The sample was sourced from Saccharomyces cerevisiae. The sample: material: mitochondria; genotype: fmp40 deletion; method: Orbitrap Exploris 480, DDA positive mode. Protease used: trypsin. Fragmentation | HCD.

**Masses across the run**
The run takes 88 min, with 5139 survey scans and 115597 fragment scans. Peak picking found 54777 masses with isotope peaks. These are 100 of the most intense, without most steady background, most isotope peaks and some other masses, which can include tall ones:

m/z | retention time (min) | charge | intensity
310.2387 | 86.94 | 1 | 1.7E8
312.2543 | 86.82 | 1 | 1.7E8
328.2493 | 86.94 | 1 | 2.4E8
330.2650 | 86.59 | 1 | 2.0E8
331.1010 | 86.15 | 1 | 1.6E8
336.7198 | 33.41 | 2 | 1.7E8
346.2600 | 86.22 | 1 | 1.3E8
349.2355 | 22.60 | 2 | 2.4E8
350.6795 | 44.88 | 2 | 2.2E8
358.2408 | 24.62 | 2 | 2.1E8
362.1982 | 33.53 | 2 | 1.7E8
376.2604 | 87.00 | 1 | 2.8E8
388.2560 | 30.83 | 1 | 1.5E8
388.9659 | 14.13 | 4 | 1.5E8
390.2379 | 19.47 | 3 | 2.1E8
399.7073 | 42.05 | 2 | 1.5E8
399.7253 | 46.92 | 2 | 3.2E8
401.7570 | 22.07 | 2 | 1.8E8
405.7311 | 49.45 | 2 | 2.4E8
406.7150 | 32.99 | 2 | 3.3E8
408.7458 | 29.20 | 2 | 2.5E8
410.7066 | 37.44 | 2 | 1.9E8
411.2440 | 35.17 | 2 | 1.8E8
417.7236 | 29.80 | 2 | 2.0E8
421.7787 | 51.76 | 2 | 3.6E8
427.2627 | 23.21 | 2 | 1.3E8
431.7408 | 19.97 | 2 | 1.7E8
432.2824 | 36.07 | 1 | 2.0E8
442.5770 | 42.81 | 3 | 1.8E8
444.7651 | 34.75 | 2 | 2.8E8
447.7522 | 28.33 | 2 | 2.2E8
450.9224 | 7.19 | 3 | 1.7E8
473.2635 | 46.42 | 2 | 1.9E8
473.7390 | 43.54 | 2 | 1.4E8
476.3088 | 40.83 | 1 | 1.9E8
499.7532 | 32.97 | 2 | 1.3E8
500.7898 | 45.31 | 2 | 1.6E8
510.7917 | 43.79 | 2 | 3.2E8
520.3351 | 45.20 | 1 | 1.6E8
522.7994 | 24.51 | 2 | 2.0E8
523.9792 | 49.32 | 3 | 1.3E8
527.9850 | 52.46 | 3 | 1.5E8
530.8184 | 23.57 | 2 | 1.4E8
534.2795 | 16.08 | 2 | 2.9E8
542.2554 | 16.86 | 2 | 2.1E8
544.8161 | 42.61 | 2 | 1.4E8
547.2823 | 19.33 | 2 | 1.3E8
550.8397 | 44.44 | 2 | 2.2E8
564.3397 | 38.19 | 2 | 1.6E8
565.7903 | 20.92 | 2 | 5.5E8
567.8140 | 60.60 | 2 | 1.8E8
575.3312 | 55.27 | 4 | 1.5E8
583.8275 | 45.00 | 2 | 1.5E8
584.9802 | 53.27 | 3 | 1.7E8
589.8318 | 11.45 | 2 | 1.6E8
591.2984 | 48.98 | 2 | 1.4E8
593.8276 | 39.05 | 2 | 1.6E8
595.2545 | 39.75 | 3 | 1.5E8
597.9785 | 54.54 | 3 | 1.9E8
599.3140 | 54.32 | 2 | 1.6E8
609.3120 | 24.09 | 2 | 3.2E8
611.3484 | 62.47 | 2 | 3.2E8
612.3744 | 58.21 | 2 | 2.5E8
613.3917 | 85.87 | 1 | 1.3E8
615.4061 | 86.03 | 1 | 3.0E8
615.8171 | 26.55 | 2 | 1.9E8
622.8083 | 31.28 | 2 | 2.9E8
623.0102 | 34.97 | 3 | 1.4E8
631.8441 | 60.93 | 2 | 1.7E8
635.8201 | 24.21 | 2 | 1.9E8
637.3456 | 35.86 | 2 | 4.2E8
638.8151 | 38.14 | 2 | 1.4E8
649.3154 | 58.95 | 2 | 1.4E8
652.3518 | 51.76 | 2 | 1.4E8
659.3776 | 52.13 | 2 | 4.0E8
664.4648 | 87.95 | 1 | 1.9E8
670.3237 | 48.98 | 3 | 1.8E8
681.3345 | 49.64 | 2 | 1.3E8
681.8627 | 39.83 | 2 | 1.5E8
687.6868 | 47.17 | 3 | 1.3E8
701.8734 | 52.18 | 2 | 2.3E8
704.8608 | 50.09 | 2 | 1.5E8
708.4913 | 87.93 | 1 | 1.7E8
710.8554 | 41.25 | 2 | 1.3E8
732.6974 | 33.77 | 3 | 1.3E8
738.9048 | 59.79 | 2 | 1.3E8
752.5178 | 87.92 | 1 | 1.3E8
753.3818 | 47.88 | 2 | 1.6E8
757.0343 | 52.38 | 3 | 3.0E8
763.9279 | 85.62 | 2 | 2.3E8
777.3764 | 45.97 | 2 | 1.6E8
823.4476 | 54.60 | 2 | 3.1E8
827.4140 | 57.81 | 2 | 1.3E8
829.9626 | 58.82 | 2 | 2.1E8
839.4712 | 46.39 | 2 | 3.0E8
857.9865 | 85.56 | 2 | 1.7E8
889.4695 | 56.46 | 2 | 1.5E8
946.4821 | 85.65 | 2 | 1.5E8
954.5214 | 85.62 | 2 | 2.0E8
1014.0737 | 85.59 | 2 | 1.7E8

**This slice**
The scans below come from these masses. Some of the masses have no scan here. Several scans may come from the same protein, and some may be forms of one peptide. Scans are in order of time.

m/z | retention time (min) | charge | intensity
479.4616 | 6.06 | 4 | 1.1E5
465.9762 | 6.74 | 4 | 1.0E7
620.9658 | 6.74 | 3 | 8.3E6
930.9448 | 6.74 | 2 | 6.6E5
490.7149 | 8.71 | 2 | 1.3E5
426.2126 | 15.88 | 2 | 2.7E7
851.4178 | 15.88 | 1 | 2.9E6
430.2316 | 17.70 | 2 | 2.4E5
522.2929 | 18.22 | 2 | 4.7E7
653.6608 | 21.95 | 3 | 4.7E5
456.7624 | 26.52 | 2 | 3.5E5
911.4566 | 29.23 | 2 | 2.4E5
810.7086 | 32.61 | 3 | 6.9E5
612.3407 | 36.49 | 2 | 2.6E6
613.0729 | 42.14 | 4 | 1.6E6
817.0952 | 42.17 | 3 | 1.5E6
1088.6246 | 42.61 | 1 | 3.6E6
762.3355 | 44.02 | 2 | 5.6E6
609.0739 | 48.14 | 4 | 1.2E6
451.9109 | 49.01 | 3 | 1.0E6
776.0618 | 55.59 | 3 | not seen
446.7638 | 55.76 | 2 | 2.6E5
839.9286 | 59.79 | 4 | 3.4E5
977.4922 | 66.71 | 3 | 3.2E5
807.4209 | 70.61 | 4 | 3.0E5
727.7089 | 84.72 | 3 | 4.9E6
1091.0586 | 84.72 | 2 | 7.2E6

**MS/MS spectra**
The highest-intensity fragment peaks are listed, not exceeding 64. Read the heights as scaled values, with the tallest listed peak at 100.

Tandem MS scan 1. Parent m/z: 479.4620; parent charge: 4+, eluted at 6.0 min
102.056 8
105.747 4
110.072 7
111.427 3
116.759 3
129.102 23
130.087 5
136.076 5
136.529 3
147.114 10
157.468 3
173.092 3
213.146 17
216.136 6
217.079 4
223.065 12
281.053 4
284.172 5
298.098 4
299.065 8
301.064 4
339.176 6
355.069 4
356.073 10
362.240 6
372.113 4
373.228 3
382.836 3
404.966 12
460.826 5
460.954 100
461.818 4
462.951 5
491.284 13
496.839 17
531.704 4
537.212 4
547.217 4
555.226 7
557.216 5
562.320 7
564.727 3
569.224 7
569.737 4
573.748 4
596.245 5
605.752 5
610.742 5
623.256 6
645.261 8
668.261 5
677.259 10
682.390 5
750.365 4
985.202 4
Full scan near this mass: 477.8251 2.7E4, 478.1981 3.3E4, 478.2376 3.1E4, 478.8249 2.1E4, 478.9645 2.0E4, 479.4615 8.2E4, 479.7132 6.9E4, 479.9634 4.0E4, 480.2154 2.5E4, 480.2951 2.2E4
ID: M(ox)GHSGAIVEGSGTDAESKK + a calcium ion in place of two protons (+37.947 Da) (site open), probability 0.40
From: Succinate--CoA ligase [ADP-forming] subunit alpha, mitochondrial (LSC1, P53598), if the peptide is right
Marked peaks: 147.11 (y1), 362.24 (y3), 491.28 (y4), 562.32 (y5), 339.18 (y6++), 557.22 (b6), 569.22 (b12++), 677.26 (b14++), 129.10 (y1-H2O), 130.09 (y1-NH3), 564.73 (y11-H2O++), 531.70 (b11-H2O++), 610.74 (b13-H2O++), 668.26 (b14-H2O++), 102.06 (imm(E)), 110.07 (imm(H))

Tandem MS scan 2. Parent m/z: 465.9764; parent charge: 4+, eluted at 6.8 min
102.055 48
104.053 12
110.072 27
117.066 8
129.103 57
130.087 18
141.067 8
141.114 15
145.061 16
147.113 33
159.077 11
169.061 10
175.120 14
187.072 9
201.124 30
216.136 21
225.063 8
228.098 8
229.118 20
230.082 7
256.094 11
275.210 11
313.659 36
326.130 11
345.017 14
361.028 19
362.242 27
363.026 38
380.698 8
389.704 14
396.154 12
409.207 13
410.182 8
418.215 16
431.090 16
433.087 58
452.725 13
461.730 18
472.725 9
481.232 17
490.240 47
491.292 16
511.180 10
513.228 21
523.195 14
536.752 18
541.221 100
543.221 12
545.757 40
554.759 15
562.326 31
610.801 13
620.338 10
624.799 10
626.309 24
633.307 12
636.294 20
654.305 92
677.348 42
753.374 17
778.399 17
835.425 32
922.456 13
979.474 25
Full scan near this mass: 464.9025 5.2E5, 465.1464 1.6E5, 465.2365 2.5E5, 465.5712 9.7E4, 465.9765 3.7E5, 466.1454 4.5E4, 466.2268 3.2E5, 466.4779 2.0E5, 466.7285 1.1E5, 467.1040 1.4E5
ID: MGHSGAIVEGSGTDAESKK, probability 0.99
From: Succinate--CoA ligase [ADP-forming] subunit alpha, mitochondrial (LSC1, P53598)
Marked peaks: 147.11 (y1), 275.21 (y2), 362.24 (y3), 491.29 (y4), 562.33 (y5), 677.35 (y6), 778.40 (y7), 389.70 (y7++), 835.43 (y8), 418.22 (y8++), 922.46 (y9), 461.73 (y9++), 979.47 (y10), 490.24 (y10++), 554.76 (y11++), 326.13 (b3), 541.22 (b6), 654.31 (b7), 753.37 (b8), 129.10 (y1-H2O), 130.09 (y1-NH3), 380.70 (y7-H2O++), 409.21 (y8-H2O++), 452.73 (y9-H2O++), 481.23 (y10-H2O++), 545.76 (y11-H2O++), 636.29 (b7-H2O), 513.23 (a6), 626.31 (a7), 117.07 (int SG-CO), 141.07 (int GT-H2O), 145.06 (int SG), 159.08 (int GT), 169.06 (int EG-H2O), 187.07 (int EG), 201.12 (int VE-CO), 216.14 (int SK), 229.12 (int VE), 102.06 (imm(E)), 104.05 (imm(M)), 110.07 (imm(H))

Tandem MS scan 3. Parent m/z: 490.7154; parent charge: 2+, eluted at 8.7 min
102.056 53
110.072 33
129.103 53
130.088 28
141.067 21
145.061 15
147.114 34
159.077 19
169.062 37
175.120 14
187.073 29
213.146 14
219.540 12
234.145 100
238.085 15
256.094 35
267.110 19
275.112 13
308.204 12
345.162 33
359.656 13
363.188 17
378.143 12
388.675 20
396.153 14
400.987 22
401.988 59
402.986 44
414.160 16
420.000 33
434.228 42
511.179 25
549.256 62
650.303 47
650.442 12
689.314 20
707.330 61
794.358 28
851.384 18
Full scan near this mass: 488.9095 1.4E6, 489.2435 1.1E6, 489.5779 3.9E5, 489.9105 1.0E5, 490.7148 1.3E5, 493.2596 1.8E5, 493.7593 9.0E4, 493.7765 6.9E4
ID: EGSGTDAESK, probability 0.99
From: Succinate--CoA ligase [ADP-forming] subunit alpha, mitochondrial (LSC1, P53598)
Marked peaks: 147.11 (y1), 234.15 (y2), 363.19 (y3), 434.23 (y4), 549.26 (y5), 650.30 (y6), 707.33 (y7), 794.36 (y8), 851.38 (y9), 187.07 (b2), 129.10 (y1-H2O), 130.09 (y1-NH3), 689.31 (y7-H2O), 345.16 (y7-H2O++), 388.68 (y8-H2O++), 169.06 (b2-H2O), 256.09 (b3-H2O), 102.06 (a1), 159.08 (a2), 145.06 (int GS)

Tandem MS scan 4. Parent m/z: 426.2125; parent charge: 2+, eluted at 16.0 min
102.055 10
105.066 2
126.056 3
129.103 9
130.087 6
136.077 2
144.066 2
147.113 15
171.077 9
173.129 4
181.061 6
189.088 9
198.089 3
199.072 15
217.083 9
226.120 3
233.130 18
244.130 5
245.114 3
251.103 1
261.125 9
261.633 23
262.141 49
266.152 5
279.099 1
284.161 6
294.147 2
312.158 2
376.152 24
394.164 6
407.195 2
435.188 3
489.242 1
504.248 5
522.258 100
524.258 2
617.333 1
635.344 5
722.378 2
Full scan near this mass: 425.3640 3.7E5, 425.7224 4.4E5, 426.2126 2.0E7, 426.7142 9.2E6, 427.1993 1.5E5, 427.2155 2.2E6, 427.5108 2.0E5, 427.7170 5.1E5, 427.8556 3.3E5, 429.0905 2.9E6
ID: ESIPYDK, probability 0.90
From: Succinate--CoA ligase [ADP-forming] subunit alpha, mitochondrial (LSC1, P53598)
Marked peaks: 147.11 (y1), 262.14 (y2), 522.26 (y4), 261.63 (y4++), 635.34 (y5), 722.38 (y6), 217.08 (b2), 129.10 (y1-H2O), 130.09 (y1-NH3), 244.13 (y2-H2O), 245.11 (y2-NH3), 407.20 (y3-H2O), 504.25 (y4-H2O), 617.33 (y5-H2O), 199.07 (b2-H2O), 312.16 (b3-H2O), 102.06 (a1), 189.09 (a2), 233.13 (int PY-CO), 251.10 (int YD-CO), 261.13 (int PY), 279.10 (int YD), 376.15 (int PYD), 136.08 (imm(Y))

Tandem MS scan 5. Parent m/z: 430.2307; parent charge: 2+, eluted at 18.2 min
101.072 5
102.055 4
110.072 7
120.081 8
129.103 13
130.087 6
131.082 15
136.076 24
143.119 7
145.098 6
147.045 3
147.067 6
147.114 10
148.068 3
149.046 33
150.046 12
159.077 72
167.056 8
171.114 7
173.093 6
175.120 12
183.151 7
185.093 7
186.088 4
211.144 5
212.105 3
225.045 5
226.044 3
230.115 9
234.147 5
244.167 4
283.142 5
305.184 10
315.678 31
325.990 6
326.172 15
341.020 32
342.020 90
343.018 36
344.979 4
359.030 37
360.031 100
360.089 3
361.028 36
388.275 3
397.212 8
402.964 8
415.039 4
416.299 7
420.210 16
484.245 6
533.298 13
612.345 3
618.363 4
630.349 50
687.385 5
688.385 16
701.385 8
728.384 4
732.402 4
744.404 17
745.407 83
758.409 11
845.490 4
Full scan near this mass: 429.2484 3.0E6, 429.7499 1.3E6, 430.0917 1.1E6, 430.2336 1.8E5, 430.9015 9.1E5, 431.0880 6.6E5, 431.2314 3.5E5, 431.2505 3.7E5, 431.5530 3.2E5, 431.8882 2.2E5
ID: TGAPLDASK, probability 0.99
From: Branched-chain-amino-acid aminotransferase, mitochondrial (BAT1, P38891)
Marked peaks: 147.11 (y1), 234.15 (y2), 305.18 (y3), 420.21 (y4), 533.30 (y5), 630.35 (y6), 315.68 (y6++), 701.39 (y7), 758.41 (y8), 159.08 (b2), 230.12 (b3), 129.10 (y1-H2O), 130.09 (y1-NH3), 612.35 (y6-H2O), 212.11 (b3-H2O), 131.08 (a2), 326.17 (int PLD), 397.21 (int APLD), 484.25 (int PLDAS)

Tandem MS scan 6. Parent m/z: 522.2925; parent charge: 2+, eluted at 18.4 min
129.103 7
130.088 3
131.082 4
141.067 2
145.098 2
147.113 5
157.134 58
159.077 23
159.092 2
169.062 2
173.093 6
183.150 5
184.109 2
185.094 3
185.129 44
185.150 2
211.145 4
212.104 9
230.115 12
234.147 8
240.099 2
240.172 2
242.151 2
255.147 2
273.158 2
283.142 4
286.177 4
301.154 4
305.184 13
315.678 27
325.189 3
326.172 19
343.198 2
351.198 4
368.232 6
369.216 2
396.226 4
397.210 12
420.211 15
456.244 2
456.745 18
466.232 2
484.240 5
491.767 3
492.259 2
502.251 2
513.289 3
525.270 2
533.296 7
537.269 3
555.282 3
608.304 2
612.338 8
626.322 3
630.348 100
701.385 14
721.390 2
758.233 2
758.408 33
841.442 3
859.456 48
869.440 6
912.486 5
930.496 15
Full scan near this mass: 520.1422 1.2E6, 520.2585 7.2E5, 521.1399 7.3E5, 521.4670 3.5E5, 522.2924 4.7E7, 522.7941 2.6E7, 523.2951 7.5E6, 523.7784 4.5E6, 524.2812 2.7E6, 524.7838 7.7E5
Relative to scan 5, the neutral mass is about 184.12 Da heavier. Shared peaks include scan 5's y2, y3, y4, y5, y6, y6++, y7 and y8. Shifted by that mass: scan 5's b2 to 343.20 (b4 here).
ID: LATGAPLDASK, probability 0.99
From: Branched-chain-amino-acid aminotransferase, mitochondrial (BAT1, P38891)
Marked peaks: 147.11 (y1), 234.15 (y2), 305.18 (y3), 420.21 (y4), 533.30 (y5), 630.35 (y6), 315.68 (y6++), 701.39 (y7), 351.20 (y7++), 758.41 (y8), 859.46 (y9), 930.50 (y10), 185.13 (b2), 286.18 (b3), 343.20 (b4), 129.10 (y1-H2O), 130.09 (y1-NH3), 612.34 (y6-H2O), 841.44 (y9-H2O), 912.49 (y10-H2O), 456.75 (y10-H2O++), 325.19 (b4-H2O), 396.23 (b5-H2O), 721.39 (b8-H2O), 157.13 (a2), 513.29 (parent-H2O++), 131.08 (int TG-CO), 141.07 (int TG-H2O), 145.10 (int AT-CO), 159.08 (int TG), 173.09 (int AT), 183.15 (int PL-CO), 211.15 (int PL), 212.10 (int ATG-H2O), 230.12 (int ATG), 301.15 (int ATGA), 326.17 (int PLD), 397.21 (int APLD), 484.24 (int PLDAS)

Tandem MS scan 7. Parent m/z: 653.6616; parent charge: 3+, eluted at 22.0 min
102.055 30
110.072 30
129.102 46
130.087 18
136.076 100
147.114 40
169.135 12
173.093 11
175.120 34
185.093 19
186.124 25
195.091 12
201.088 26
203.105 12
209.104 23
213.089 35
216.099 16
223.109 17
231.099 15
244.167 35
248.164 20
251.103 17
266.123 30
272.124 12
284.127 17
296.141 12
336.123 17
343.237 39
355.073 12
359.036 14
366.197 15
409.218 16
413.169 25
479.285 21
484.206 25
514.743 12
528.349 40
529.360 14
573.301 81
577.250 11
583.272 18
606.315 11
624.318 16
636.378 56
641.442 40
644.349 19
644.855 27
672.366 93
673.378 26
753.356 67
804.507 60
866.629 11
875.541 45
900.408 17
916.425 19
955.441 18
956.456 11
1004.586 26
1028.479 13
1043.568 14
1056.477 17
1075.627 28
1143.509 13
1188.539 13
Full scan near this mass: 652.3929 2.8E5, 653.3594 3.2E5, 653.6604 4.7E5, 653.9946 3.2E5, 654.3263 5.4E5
ID: HASISQEYGTNVVGGTNPK, probability 0.99
From: Succinate--CoA ligase [ADP-forming] subunit alpha, mitochondrial (LSC1, P53598)
Marked peaks: 147.11 (y1), 244.17 (y2), 573.30 (y6), 672.37 (y7), 1043.57 (y11), 209.10 (b2), 296.14 (b3), 409.22 (b4), 624.32 (b6), 753.36 (b7), 916.43 (b8), 1188.54 (b11), 129.10 (y1-H2O), 130.09 (y1-NH3), 606.32 (b6-H2O), 955.44 (b9-H2O), 1056.48 (b10-H2O), 216.10 (int GGT), 102.06 (imm(E)), 110.07 (imm(H)), 136.08 (imm(Y))

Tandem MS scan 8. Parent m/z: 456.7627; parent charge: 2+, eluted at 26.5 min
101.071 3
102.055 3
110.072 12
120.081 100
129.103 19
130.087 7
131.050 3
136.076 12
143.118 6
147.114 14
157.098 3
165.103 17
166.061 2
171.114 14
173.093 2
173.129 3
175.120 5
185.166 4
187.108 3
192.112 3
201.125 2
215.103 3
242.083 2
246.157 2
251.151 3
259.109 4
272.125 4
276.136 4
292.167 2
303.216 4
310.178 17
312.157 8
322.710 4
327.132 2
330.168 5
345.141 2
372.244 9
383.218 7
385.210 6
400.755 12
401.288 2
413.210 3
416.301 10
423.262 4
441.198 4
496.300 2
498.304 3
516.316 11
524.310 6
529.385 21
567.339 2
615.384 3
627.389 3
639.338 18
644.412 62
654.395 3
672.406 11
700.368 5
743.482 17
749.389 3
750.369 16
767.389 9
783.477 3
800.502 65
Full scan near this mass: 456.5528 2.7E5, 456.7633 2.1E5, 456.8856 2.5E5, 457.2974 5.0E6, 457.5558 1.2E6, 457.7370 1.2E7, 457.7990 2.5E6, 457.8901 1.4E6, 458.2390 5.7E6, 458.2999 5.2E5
ID: VLGIDGGPGK, probability 0.60
From: Alcohol dehydrogenase 2 (ADH2, P00331), if the peptide is right
Marked peaks: 147.11 (y1), 700.37 (y8), 129.10 (y1-H2O), 130.09 (y1-NH3), 187.11 (y2-NH3), 185.17 (a2)
Likely co-fragmented peptide: FQDTLYK (2+, m/z 457.74): 276.14 (b2), 310.18 (y2), 423.26 (y3), 524.31 (y4), 639.34 (y5), 767.39 (y6)

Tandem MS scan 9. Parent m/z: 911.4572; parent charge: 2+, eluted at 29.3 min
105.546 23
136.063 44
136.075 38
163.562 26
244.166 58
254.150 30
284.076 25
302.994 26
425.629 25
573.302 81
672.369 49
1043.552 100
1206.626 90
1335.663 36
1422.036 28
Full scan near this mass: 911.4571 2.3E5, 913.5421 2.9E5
Against scan 7, this peptide measures about 137.06 Da lighter. The peaks in common include that scan's y2, y6, y7 and y11.
ID: ASISQEYGTNVVGGTNPK, probability 0.90
From: Succinate--CoA ligase [ADP-forming] subunit alpha, mitochondrial (LSC1, P53598)
Marked peaks: 244.17 (y2), 573.30 (y6), 672.37 (y7), 1043.55 (y11), 1206.63 (y12), 1335.66 (y13), 254.15 (b3-H2O), 136.08 (imm(Y))

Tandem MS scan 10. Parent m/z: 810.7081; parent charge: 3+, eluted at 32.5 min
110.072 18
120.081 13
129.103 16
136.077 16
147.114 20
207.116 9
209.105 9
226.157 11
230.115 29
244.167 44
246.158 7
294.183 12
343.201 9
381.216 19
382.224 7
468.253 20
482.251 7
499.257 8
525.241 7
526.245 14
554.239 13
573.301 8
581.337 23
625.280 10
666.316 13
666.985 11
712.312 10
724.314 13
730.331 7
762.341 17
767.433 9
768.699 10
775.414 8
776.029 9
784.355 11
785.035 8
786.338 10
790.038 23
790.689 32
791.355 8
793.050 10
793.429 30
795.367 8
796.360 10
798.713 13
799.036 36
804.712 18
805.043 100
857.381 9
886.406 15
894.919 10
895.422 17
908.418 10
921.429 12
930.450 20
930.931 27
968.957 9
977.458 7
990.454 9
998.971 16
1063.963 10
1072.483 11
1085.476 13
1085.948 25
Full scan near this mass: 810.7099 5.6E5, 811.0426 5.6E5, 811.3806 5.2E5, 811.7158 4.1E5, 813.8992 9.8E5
ID: QGTFHASISQEYGTNVVGGTNPK, carrying a calcium ion in place of two protons (+37.947 Da) at an undetermined site, probability 0.40
From: Succinate--CoA ligase [ADP-forming] subunit alpha, mitochondrial (LSC1, P53598), if the peptide is right
Marked peaks: 147.11 (y1), 244.17 (y2), 573.30 (y6), 894.92 (y17++), 930.45 (y18++), 998.97 (y19++), 1072.48 (y20++), 129.10 (y1-H2O), 226.16 (y2-H2O), 499.26 (y5-NH3), 786.34 (y15-NH3++), 886.41 (y17-NH3++), 921.43 (y18-H2O++), 990.45 (y19-NH3++), 1063.96 (y20-NH3++), 554.24 (b5-NH3), 625.28 (b6-NH3), 712.31 (b7-NH3), 1085.48 (b21-NH3++), 804.71 (parent-H2O+++), 805.04 (parent-NH3+++), 110.07 (imm(H)), 120.08 (imm(F)), 136.08 (imm(Y)), 895.42 (y17++ isotope)

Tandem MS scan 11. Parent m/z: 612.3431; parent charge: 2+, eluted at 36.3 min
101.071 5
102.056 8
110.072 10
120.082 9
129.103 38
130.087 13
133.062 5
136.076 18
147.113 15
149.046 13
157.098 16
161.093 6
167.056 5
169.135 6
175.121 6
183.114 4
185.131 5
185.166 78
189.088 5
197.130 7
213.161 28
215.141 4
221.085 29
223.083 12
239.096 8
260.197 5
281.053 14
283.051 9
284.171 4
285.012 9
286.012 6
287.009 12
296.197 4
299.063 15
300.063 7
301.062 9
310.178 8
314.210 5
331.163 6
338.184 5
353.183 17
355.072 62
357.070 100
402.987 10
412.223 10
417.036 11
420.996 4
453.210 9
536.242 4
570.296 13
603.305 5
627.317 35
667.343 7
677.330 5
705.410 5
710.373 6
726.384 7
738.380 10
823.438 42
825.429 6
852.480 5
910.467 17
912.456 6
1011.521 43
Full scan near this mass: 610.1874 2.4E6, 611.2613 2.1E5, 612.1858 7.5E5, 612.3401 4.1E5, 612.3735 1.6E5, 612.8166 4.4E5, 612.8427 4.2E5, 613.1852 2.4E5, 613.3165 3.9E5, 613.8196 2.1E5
ID: VITSPVGPYYK, probability 0.99
From: Branched-chain-amino-acid aminotransferase, mitochondrial (BAT1, P38891)
Marked peaks: 147.11 (y1), 310.18 (y2), 570.30 (y4), 627.32 (y5), 726.38 (y6), 823.44 (y7), 412.22 (y7++), 910.47 (y8), 1011.52 (y9), 213.16 (b2), 314.21 (b3), 129.10 (y1-H2O), 130.09 (y1-NH3), 296.20 (b3-H2O), 185.17 (a2), 677.33 (int PVGPYY), 136.08 (imm(Y))

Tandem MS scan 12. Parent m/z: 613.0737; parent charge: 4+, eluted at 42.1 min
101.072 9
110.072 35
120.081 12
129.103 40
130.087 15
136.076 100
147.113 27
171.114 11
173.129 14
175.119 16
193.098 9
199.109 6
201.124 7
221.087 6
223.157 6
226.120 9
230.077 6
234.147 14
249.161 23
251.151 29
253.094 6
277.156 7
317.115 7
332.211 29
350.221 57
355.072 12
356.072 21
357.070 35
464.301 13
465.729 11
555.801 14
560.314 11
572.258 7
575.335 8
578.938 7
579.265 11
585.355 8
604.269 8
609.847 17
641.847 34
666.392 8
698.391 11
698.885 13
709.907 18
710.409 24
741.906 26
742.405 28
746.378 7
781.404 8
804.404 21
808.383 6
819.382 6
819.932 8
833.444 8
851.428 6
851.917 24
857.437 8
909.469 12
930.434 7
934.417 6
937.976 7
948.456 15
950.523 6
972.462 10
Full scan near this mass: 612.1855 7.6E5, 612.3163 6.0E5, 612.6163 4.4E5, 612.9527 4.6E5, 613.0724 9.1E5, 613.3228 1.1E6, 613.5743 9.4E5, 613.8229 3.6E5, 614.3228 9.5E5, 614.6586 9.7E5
ID: HLVPQGN(deam)GYSLYIRPTM(ox)IGTSK, probability 0.95
From: Branched-chain-amino-acid aminotransferase, mitochondrial (BAT1, P38891)
Marked peaks: 147.11 (y1), 234.15 (y2), 560.31 (y10++), 641.85 (y11++), 698.39 (y12++), 741.91 (y13++), 909.47 (y16++), 937.98 (y17++), 251.15 (b2), 350.22 (b3), 575.34 (b5), 804.40 (b8), 129.10 (y1-H2O), 130.09 (y1-NH3), 609.85 (y11-CH4SO++), 666.39 (y12-CH4SO++), 709.91 (y13-CH4SO++), 332.21 (b3-H2O), 223.16 (a2), 171.11 (int IG), 173.13 (int SL-CO), 199.11 (int PT), 201.12 (int SL), 226.12 (int PQ), 230.08 (int GN(deam)G), 249.16 (int LY-CO), 277.16 (int LY), 101.07 (imm(Q)), 110.07 (imm(H)), 136.08 (imm(Y)), 710.41 (y13-CH4SO++ isotope), 742.41 (y13++ isotope)

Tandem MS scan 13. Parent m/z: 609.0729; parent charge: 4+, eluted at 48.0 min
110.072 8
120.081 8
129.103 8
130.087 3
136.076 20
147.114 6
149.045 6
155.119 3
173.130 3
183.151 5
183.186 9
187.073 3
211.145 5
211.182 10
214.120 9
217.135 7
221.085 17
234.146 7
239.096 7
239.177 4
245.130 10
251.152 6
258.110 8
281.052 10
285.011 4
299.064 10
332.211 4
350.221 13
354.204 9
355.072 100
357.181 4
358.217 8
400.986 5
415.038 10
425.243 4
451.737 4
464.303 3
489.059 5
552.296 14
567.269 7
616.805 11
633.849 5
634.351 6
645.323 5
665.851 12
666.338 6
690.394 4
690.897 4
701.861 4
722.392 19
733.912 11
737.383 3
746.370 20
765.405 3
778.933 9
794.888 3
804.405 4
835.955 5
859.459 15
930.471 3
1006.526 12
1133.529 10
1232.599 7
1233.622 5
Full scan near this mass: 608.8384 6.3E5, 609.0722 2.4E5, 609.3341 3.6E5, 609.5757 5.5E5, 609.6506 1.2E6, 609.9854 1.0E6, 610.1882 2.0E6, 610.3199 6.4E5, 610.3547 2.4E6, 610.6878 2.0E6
ID: HLVPQGN(deam)GYSLYIRPTMIGTSK, probability 0.40
From: Branched-chain-amino-acid aminotransferase, mitochondrial (BAT1, P38891), if the peptide is right
Marked peaks: 147.11 (y1), 234.15 (y2), 633.85 (y11++), 690.39 (y12++), 733.91 (y13++), 251.15 (b2), 350.22 (b3), 804.41 (b8), 129.10 (y1-H2O), 130.09 (y1-NH3), 332.21 (b3-H2O), 110.07 (imm(H)), 136.08 (imm(Y)), 634.35 (y11++ isotope), 690.90 (y12++ isotope)

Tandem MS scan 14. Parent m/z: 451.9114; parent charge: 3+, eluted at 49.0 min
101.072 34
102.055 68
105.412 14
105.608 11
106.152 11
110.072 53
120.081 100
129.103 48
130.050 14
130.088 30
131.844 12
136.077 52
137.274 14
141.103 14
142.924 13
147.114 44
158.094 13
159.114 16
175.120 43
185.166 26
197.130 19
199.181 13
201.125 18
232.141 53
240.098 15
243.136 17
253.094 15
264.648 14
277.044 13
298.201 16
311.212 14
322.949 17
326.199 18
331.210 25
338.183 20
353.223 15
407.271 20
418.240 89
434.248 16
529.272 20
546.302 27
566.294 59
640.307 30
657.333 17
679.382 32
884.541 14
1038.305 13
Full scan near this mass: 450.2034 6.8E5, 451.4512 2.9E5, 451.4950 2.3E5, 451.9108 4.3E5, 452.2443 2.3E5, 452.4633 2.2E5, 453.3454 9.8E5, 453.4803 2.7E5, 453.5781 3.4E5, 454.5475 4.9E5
ID: SLHDLLEQSVGR, probability 0.99
From: Flavin prenyltransferase PAD1, mitochondrial (PAD1, P33751)
Marked peaks: 175.12 (y1), 232.14 (y2), 331.21 (y3), 418.24 (y4), 546.30 (y5), 201.13 (b2), 338.18 (b3), 566.29 (b5), 679.38 (b6), 158.09 (y1-NH3), 529.27 (y5-NH3), 264.65 (y5-H2O++), 657.33 (y6-H2O), 101.07 (imm(Q)), 102.06 (imm(E)), 110.07 (imm(H))

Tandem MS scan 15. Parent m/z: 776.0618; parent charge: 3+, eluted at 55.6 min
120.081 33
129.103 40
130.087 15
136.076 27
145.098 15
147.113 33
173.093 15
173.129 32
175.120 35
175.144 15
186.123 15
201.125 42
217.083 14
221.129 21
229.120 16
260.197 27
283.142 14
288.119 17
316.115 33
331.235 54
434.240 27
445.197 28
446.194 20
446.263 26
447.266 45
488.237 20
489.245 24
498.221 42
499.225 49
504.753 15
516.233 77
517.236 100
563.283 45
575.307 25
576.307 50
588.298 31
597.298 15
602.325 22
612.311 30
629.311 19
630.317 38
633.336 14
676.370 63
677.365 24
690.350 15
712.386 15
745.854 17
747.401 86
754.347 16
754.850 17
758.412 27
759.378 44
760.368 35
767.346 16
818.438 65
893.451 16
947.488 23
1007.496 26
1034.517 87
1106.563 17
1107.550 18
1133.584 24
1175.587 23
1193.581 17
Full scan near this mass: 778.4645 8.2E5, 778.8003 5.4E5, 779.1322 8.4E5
ID: ATN(deam)GGAHGIINVSVSEAAIEASTR, probability 0.95
From: Alcohol dehydrogenase 2 (ADH2, P00331)
Marked peaks: 175.12 (y1), 434.24 (y4), 563.28 (y5), 676.37 (y6), 747.40 (y7), 818.44 (y8), 947.49 (y9), 1034.52 (y10), 1133.58 (y11), 173.09 (b2), 288.12 (b3), 893.45 (b10), 1007.50 (b11), 1106.56 (b12), 1193.58 (b13), 597.30 (b13++), 690.35 (b15++), 1175.59 (b13-H2O), 588.30 (b13-H2O++), 145.10 (a2)

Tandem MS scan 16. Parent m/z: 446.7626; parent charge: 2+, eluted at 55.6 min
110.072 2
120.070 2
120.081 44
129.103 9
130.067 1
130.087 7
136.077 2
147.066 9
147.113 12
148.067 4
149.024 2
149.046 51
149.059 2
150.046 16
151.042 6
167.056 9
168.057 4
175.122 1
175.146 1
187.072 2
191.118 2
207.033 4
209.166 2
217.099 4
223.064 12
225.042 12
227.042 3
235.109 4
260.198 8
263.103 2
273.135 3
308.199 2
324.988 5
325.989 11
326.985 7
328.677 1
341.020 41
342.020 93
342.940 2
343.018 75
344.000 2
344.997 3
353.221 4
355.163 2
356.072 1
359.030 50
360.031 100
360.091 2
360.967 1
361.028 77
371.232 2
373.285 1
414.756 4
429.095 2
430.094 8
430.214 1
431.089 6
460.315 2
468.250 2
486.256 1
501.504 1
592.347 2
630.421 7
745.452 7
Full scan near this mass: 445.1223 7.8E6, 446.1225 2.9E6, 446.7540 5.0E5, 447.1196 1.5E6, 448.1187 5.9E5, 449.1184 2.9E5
ID: no peptide assigned

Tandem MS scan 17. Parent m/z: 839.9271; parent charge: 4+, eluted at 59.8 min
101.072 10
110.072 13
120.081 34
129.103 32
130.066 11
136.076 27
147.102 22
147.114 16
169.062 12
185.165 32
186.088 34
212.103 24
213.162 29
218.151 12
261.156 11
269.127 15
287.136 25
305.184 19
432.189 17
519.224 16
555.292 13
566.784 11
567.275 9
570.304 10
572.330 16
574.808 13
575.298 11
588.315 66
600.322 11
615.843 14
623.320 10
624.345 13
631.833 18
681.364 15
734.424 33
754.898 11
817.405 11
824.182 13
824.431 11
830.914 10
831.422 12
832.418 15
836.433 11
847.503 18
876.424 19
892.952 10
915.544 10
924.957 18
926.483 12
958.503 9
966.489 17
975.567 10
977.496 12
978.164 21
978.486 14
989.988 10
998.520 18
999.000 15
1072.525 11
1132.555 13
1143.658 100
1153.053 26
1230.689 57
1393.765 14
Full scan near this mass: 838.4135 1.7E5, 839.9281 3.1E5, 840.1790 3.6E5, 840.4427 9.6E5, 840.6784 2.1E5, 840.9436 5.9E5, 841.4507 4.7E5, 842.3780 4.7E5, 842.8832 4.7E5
ID: NPSKPRPNEELVFGQTFTDHM(ox)LTIPWSAK, probability 0.90
From: Branched-chain-amino-acid aminotransferase, mitochondrial (BAT1, P38891)
Marked peaks: 147.11 (y1), 218.15 (y2), 305.18 (y3), 588.32 (y5), 915.54 (y8), 600.32 (y10++), 832.42 (y14++), 924.96 (y16++), 977.50 (y25+++), 212.10 (b2), 575.30 (b10++), 631.83 (b11++), 681.36 (b12++), 754.90 (b13++), 129.10 (y1-H2O), 570.30 (y5-H2O), 892.95 (y16-CH4SO++), 989.99 (y17-NH3++), 1132.56 (b10-NH3), 566.78 (b10-NH3++), 623.32 (b11-NH3++), 269.13 (int GQT-H2O), 287.14 (int GQT), 101.07 (imm(Q)), 110.07 (imm(H)), 120.08 (imm(F))

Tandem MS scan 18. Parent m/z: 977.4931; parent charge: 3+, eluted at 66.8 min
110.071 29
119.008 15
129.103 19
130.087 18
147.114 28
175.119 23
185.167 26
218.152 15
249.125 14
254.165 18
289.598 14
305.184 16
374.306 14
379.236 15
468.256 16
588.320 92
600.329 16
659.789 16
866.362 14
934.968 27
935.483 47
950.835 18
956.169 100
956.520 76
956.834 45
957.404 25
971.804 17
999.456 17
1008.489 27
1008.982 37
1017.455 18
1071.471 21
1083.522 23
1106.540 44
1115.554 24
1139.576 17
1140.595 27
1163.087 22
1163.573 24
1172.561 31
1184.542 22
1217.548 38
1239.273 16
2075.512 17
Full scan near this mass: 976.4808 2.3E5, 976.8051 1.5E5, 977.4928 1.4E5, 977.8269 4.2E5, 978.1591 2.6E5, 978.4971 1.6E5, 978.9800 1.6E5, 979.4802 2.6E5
Compared with scan 17, the neutral mass is about 426.22 Da lighter. The peaks in common include that scan's y1, y2, y3, y5 and y10++. Moved by the same mass, divided by the ion's charge: scan 17's b12++ to 468.26 (b8++ here).
ID: PRPNEELVFGQTFTDHM(ox)LTIPWSAK, probability 0.90
From: Branched-chain-amino-acid aminotransferase, mitochondrial (BAT1, P38891)
Marked peaks: 147.11 (y1), 218.15 (y2), 305.18 (y3), 588.32 (y5), 600.33 (y10++), 254.17 (b2), 935.48 (b8), 468.26 (b8++), 1139.58 (b10), 934.97 (b16++), 1008.49 (b17++), 1115.55 (b19++), 129.10 (y1-H2O), 130.09 (y1-NH3), 999.46 (b17-H2O++), 1106.54 (b19-H2O++), 1163.09 (b20-H2O++), 1163.57 (b20-NH3++), 956.17 (parent-CH4SO+++), 971.80 (parent-NH3+++), 110.07 (imm(H)), 1008.98 (b17++ isotope)

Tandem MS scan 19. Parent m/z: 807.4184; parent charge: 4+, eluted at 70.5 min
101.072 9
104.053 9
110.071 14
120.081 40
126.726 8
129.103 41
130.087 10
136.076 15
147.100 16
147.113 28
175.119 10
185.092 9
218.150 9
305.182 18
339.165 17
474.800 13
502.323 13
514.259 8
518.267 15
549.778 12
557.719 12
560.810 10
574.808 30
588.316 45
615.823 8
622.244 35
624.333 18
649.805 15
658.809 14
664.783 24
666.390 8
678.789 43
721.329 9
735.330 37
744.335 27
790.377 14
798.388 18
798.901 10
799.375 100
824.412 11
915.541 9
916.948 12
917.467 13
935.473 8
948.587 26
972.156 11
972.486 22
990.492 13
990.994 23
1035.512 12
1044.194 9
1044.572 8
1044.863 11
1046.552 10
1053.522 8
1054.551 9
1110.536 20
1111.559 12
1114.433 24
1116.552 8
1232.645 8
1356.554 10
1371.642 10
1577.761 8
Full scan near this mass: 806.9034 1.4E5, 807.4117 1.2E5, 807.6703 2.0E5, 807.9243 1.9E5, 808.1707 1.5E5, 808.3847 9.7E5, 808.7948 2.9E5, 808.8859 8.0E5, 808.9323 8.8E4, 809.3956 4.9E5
Compared with scan 17, the neutral mass is about 130.03 Da lighter. Recurring here: scan 17's y1, y2, y3, y5 and y8.
ID: PSKPRPNEELVFGQTFTDHMLTIPWSAK, probability 0.90
From: Branched-chain-amino-acid aminotransferase, mitochondrial (BAT1, P38891)
Marked peaks: 147.11 (y1), 218.15 (y2), 305.18 (y3), 588.32 (y5), 915.54 (y8), 1046.55 (y9), 824.41 (y14++), 916.95 (y16++), 990.49 (y17++), 972.16 (y25+++), 185.09 (b2), 1035.51 (b9), 518.27 (b9++), 574.81 (b10++), 624.33 (b11++), 129.10 (y1-H2O), 130.09 (y1-NH3), 615.82 (b11-NH3++), 101.07 (imm(Q)), 104.05 (imm(M)), 110.07 (imm(H)), 120.08 (imm(F)), 972.49 (y25+++ isotope), 990.99 (y17++ isotope)

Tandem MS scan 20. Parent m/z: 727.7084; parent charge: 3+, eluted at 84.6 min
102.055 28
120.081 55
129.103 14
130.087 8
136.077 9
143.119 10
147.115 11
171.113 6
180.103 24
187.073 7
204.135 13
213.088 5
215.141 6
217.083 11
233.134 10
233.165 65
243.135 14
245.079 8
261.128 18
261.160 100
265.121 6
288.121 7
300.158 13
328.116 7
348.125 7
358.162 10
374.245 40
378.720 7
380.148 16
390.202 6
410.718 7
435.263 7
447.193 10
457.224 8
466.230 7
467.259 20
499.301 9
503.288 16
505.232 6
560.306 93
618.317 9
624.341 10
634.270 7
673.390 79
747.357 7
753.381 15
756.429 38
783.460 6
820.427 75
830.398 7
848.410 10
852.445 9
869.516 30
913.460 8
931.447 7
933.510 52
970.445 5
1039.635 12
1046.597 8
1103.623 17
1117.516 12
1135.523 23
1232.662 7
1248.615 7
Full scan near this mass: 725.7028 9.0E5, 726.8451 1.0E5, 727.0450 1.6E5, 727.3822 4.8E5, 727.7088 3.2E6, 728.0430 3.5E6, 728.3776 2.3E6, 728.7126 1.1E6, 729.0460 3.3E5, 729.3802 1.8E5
ID: LFLEDETTEGIIM(ox)LGEIGGK, probability 0.99
From: Succinate--CoA ligase [ADP-forming] subunit alpha, mitochondrial (LSC1, P53598)
Marked peaks: 147.12 (y1), 204.14 (y2), 560.31 (y6), 673.39 (y7), 820.43 (y8), 410.72 (y8++), 933.51 (y9), 467.26 (y9++), 1046.60 (y10), 1103.62 (y11), 1232.66 (y12), 261.16 (b2), 374.25 (b3), 503.29 (b4), 618.32 (b5), 747.36 (b6), 848.41 (b7), 1135.52 (b10), 1248.62 (b11), 129.10 (y1-H2O), 130.09 (y1-NH3), 756.43 (y8-CH4SO), 378.72 (y8-CH4SO++), 869.52 (y9-CH4SO), 435.26 (y9-CH4SO++), 830.40 (b7-H2O), 931.45 (b8-H2O), 1117.52 (b10-H2O), 233.17 (a2), 143.12 (int GI-CO), 171.11 (int GI), 187.07 (int EG), 215.14 (int LE-CO), 217.08 (int ED-CO), 233.13 (int IM(ox)-CO), 243.14 (int LE), 245.08 (int ED), 261.13 (int IM(ox)), 288.12 (int TEG), 300.16 (int EGI), 358.16 (int LED), 390.20 (int FLE), 447.19 (int M(ox)LGE), 505.23 (int FLED), 102.06 (imm(E)), 120.08 (imm(F))

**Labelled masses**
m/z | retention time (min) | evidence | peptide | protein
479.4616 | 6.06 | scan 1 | M(ox)GHSGAIVEGSGTDAESKK + a calcium ion in place of two protons (+37.947 Da) (site open) (only a guess) | LSC1, if the peptide is right
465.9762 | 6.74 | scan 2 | MGHSGAIVEGSGTDAESKK | LSC1
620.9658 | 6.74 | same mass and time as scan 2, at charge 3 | MGHSGAIVEGSGTDAESKK | LSC1
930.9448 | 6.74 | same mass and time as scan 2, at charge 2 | MGHSGAIVEGSGTDAESKK | LSC1
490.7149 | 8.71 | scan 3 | EGSGTDAESK | LSC1
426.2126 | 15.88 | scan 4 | ESIPYDK | LSC1
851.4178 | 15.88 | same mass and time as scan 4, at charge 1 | ESIPYDK | LSC1
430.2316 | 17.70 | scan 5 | TGAPLDASK | BAT1
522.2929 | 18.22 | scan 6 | LATGAPLDASK | BAT1
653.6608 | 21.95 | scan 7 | HASISQEYGTNVVGGTNPK | LSC1
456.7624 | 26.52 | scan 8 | VLGIDGGPGK (uncertain) | ADH2, if the peptide is right
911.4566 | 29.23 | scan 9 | ASISQEYGTNVVGGTNPK | LSC1
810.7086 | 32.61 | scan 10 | QGTFHASISQEYGTNVVGGTNPK, carrying a calcium ion in place of two protons (+37.947 Da) at an undetermined site (only a guess) | LSC1, if the peptide is right
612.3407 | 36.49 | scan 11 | VITSPVGPYYK | BAT1
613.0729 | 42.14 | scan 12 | HLVPQGN(deam)GYSLYIRPTM(ox)IGTSK | BAT1
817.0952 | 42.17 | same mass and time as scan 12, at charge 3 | HLVPQGN(deam)GYSLYIRPTM(ox)IGTSK | BAT1
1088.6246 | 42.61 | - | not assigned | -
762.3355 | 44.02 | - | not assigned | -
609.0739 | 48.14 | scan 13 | HLVPQGN(deam)GYSLYIRPTMIGTSK (only a guess) | BAT1, if the peptide is right
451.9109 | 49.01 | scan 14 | SLHDLLEQSVGR | PAD1
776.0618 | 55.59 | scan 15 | ATN(deam)GGAHGIINVSVSEAAIEASTR | ADH2
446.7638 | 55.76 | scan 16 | not assigned | -
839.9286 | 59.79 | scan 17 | NPSKPRPNEELVFGQTFTDHM(ox)LTIPWSAK | BAT1
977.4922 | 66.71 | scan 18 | PRPNEELVFGQTFTDHM(ox)LTIPWSAK | BAT1
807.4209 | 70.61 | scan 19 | PSKPRPNEELVFGQTFTDHMLTIPWSAK | BAT1
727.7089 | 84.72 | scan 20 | LFLEDETTEGIIM(ox)LGEIGGK | LSC1
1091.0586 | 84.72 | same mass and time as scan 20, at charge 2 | LFLEDETTEGIIM(ox)LGEIGGK | LSC1

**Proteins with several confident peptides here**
- Scans 2, 3, 4, 7, 9 and 20: 6 peptides of Succinate--CoA ligase [ADP-forming] subunit alpha, mitochondrial (LSC1, P53598). These scans cover residues 20-26, 52-70, 224-243 and 282-300 of its 329 residues. Scans 1 and 10 may belong here too.
- Scans 5, 6, 11, 12, 17, 18 and 19: 7 peptides of Branched-chain-amino-acid aminotransferase, mitochondrial (BAT1, P38891). These scans cover residues 17-27, 35-63, 148-169 and 183-193 of its 393 residues. Scan 13 may belong here too.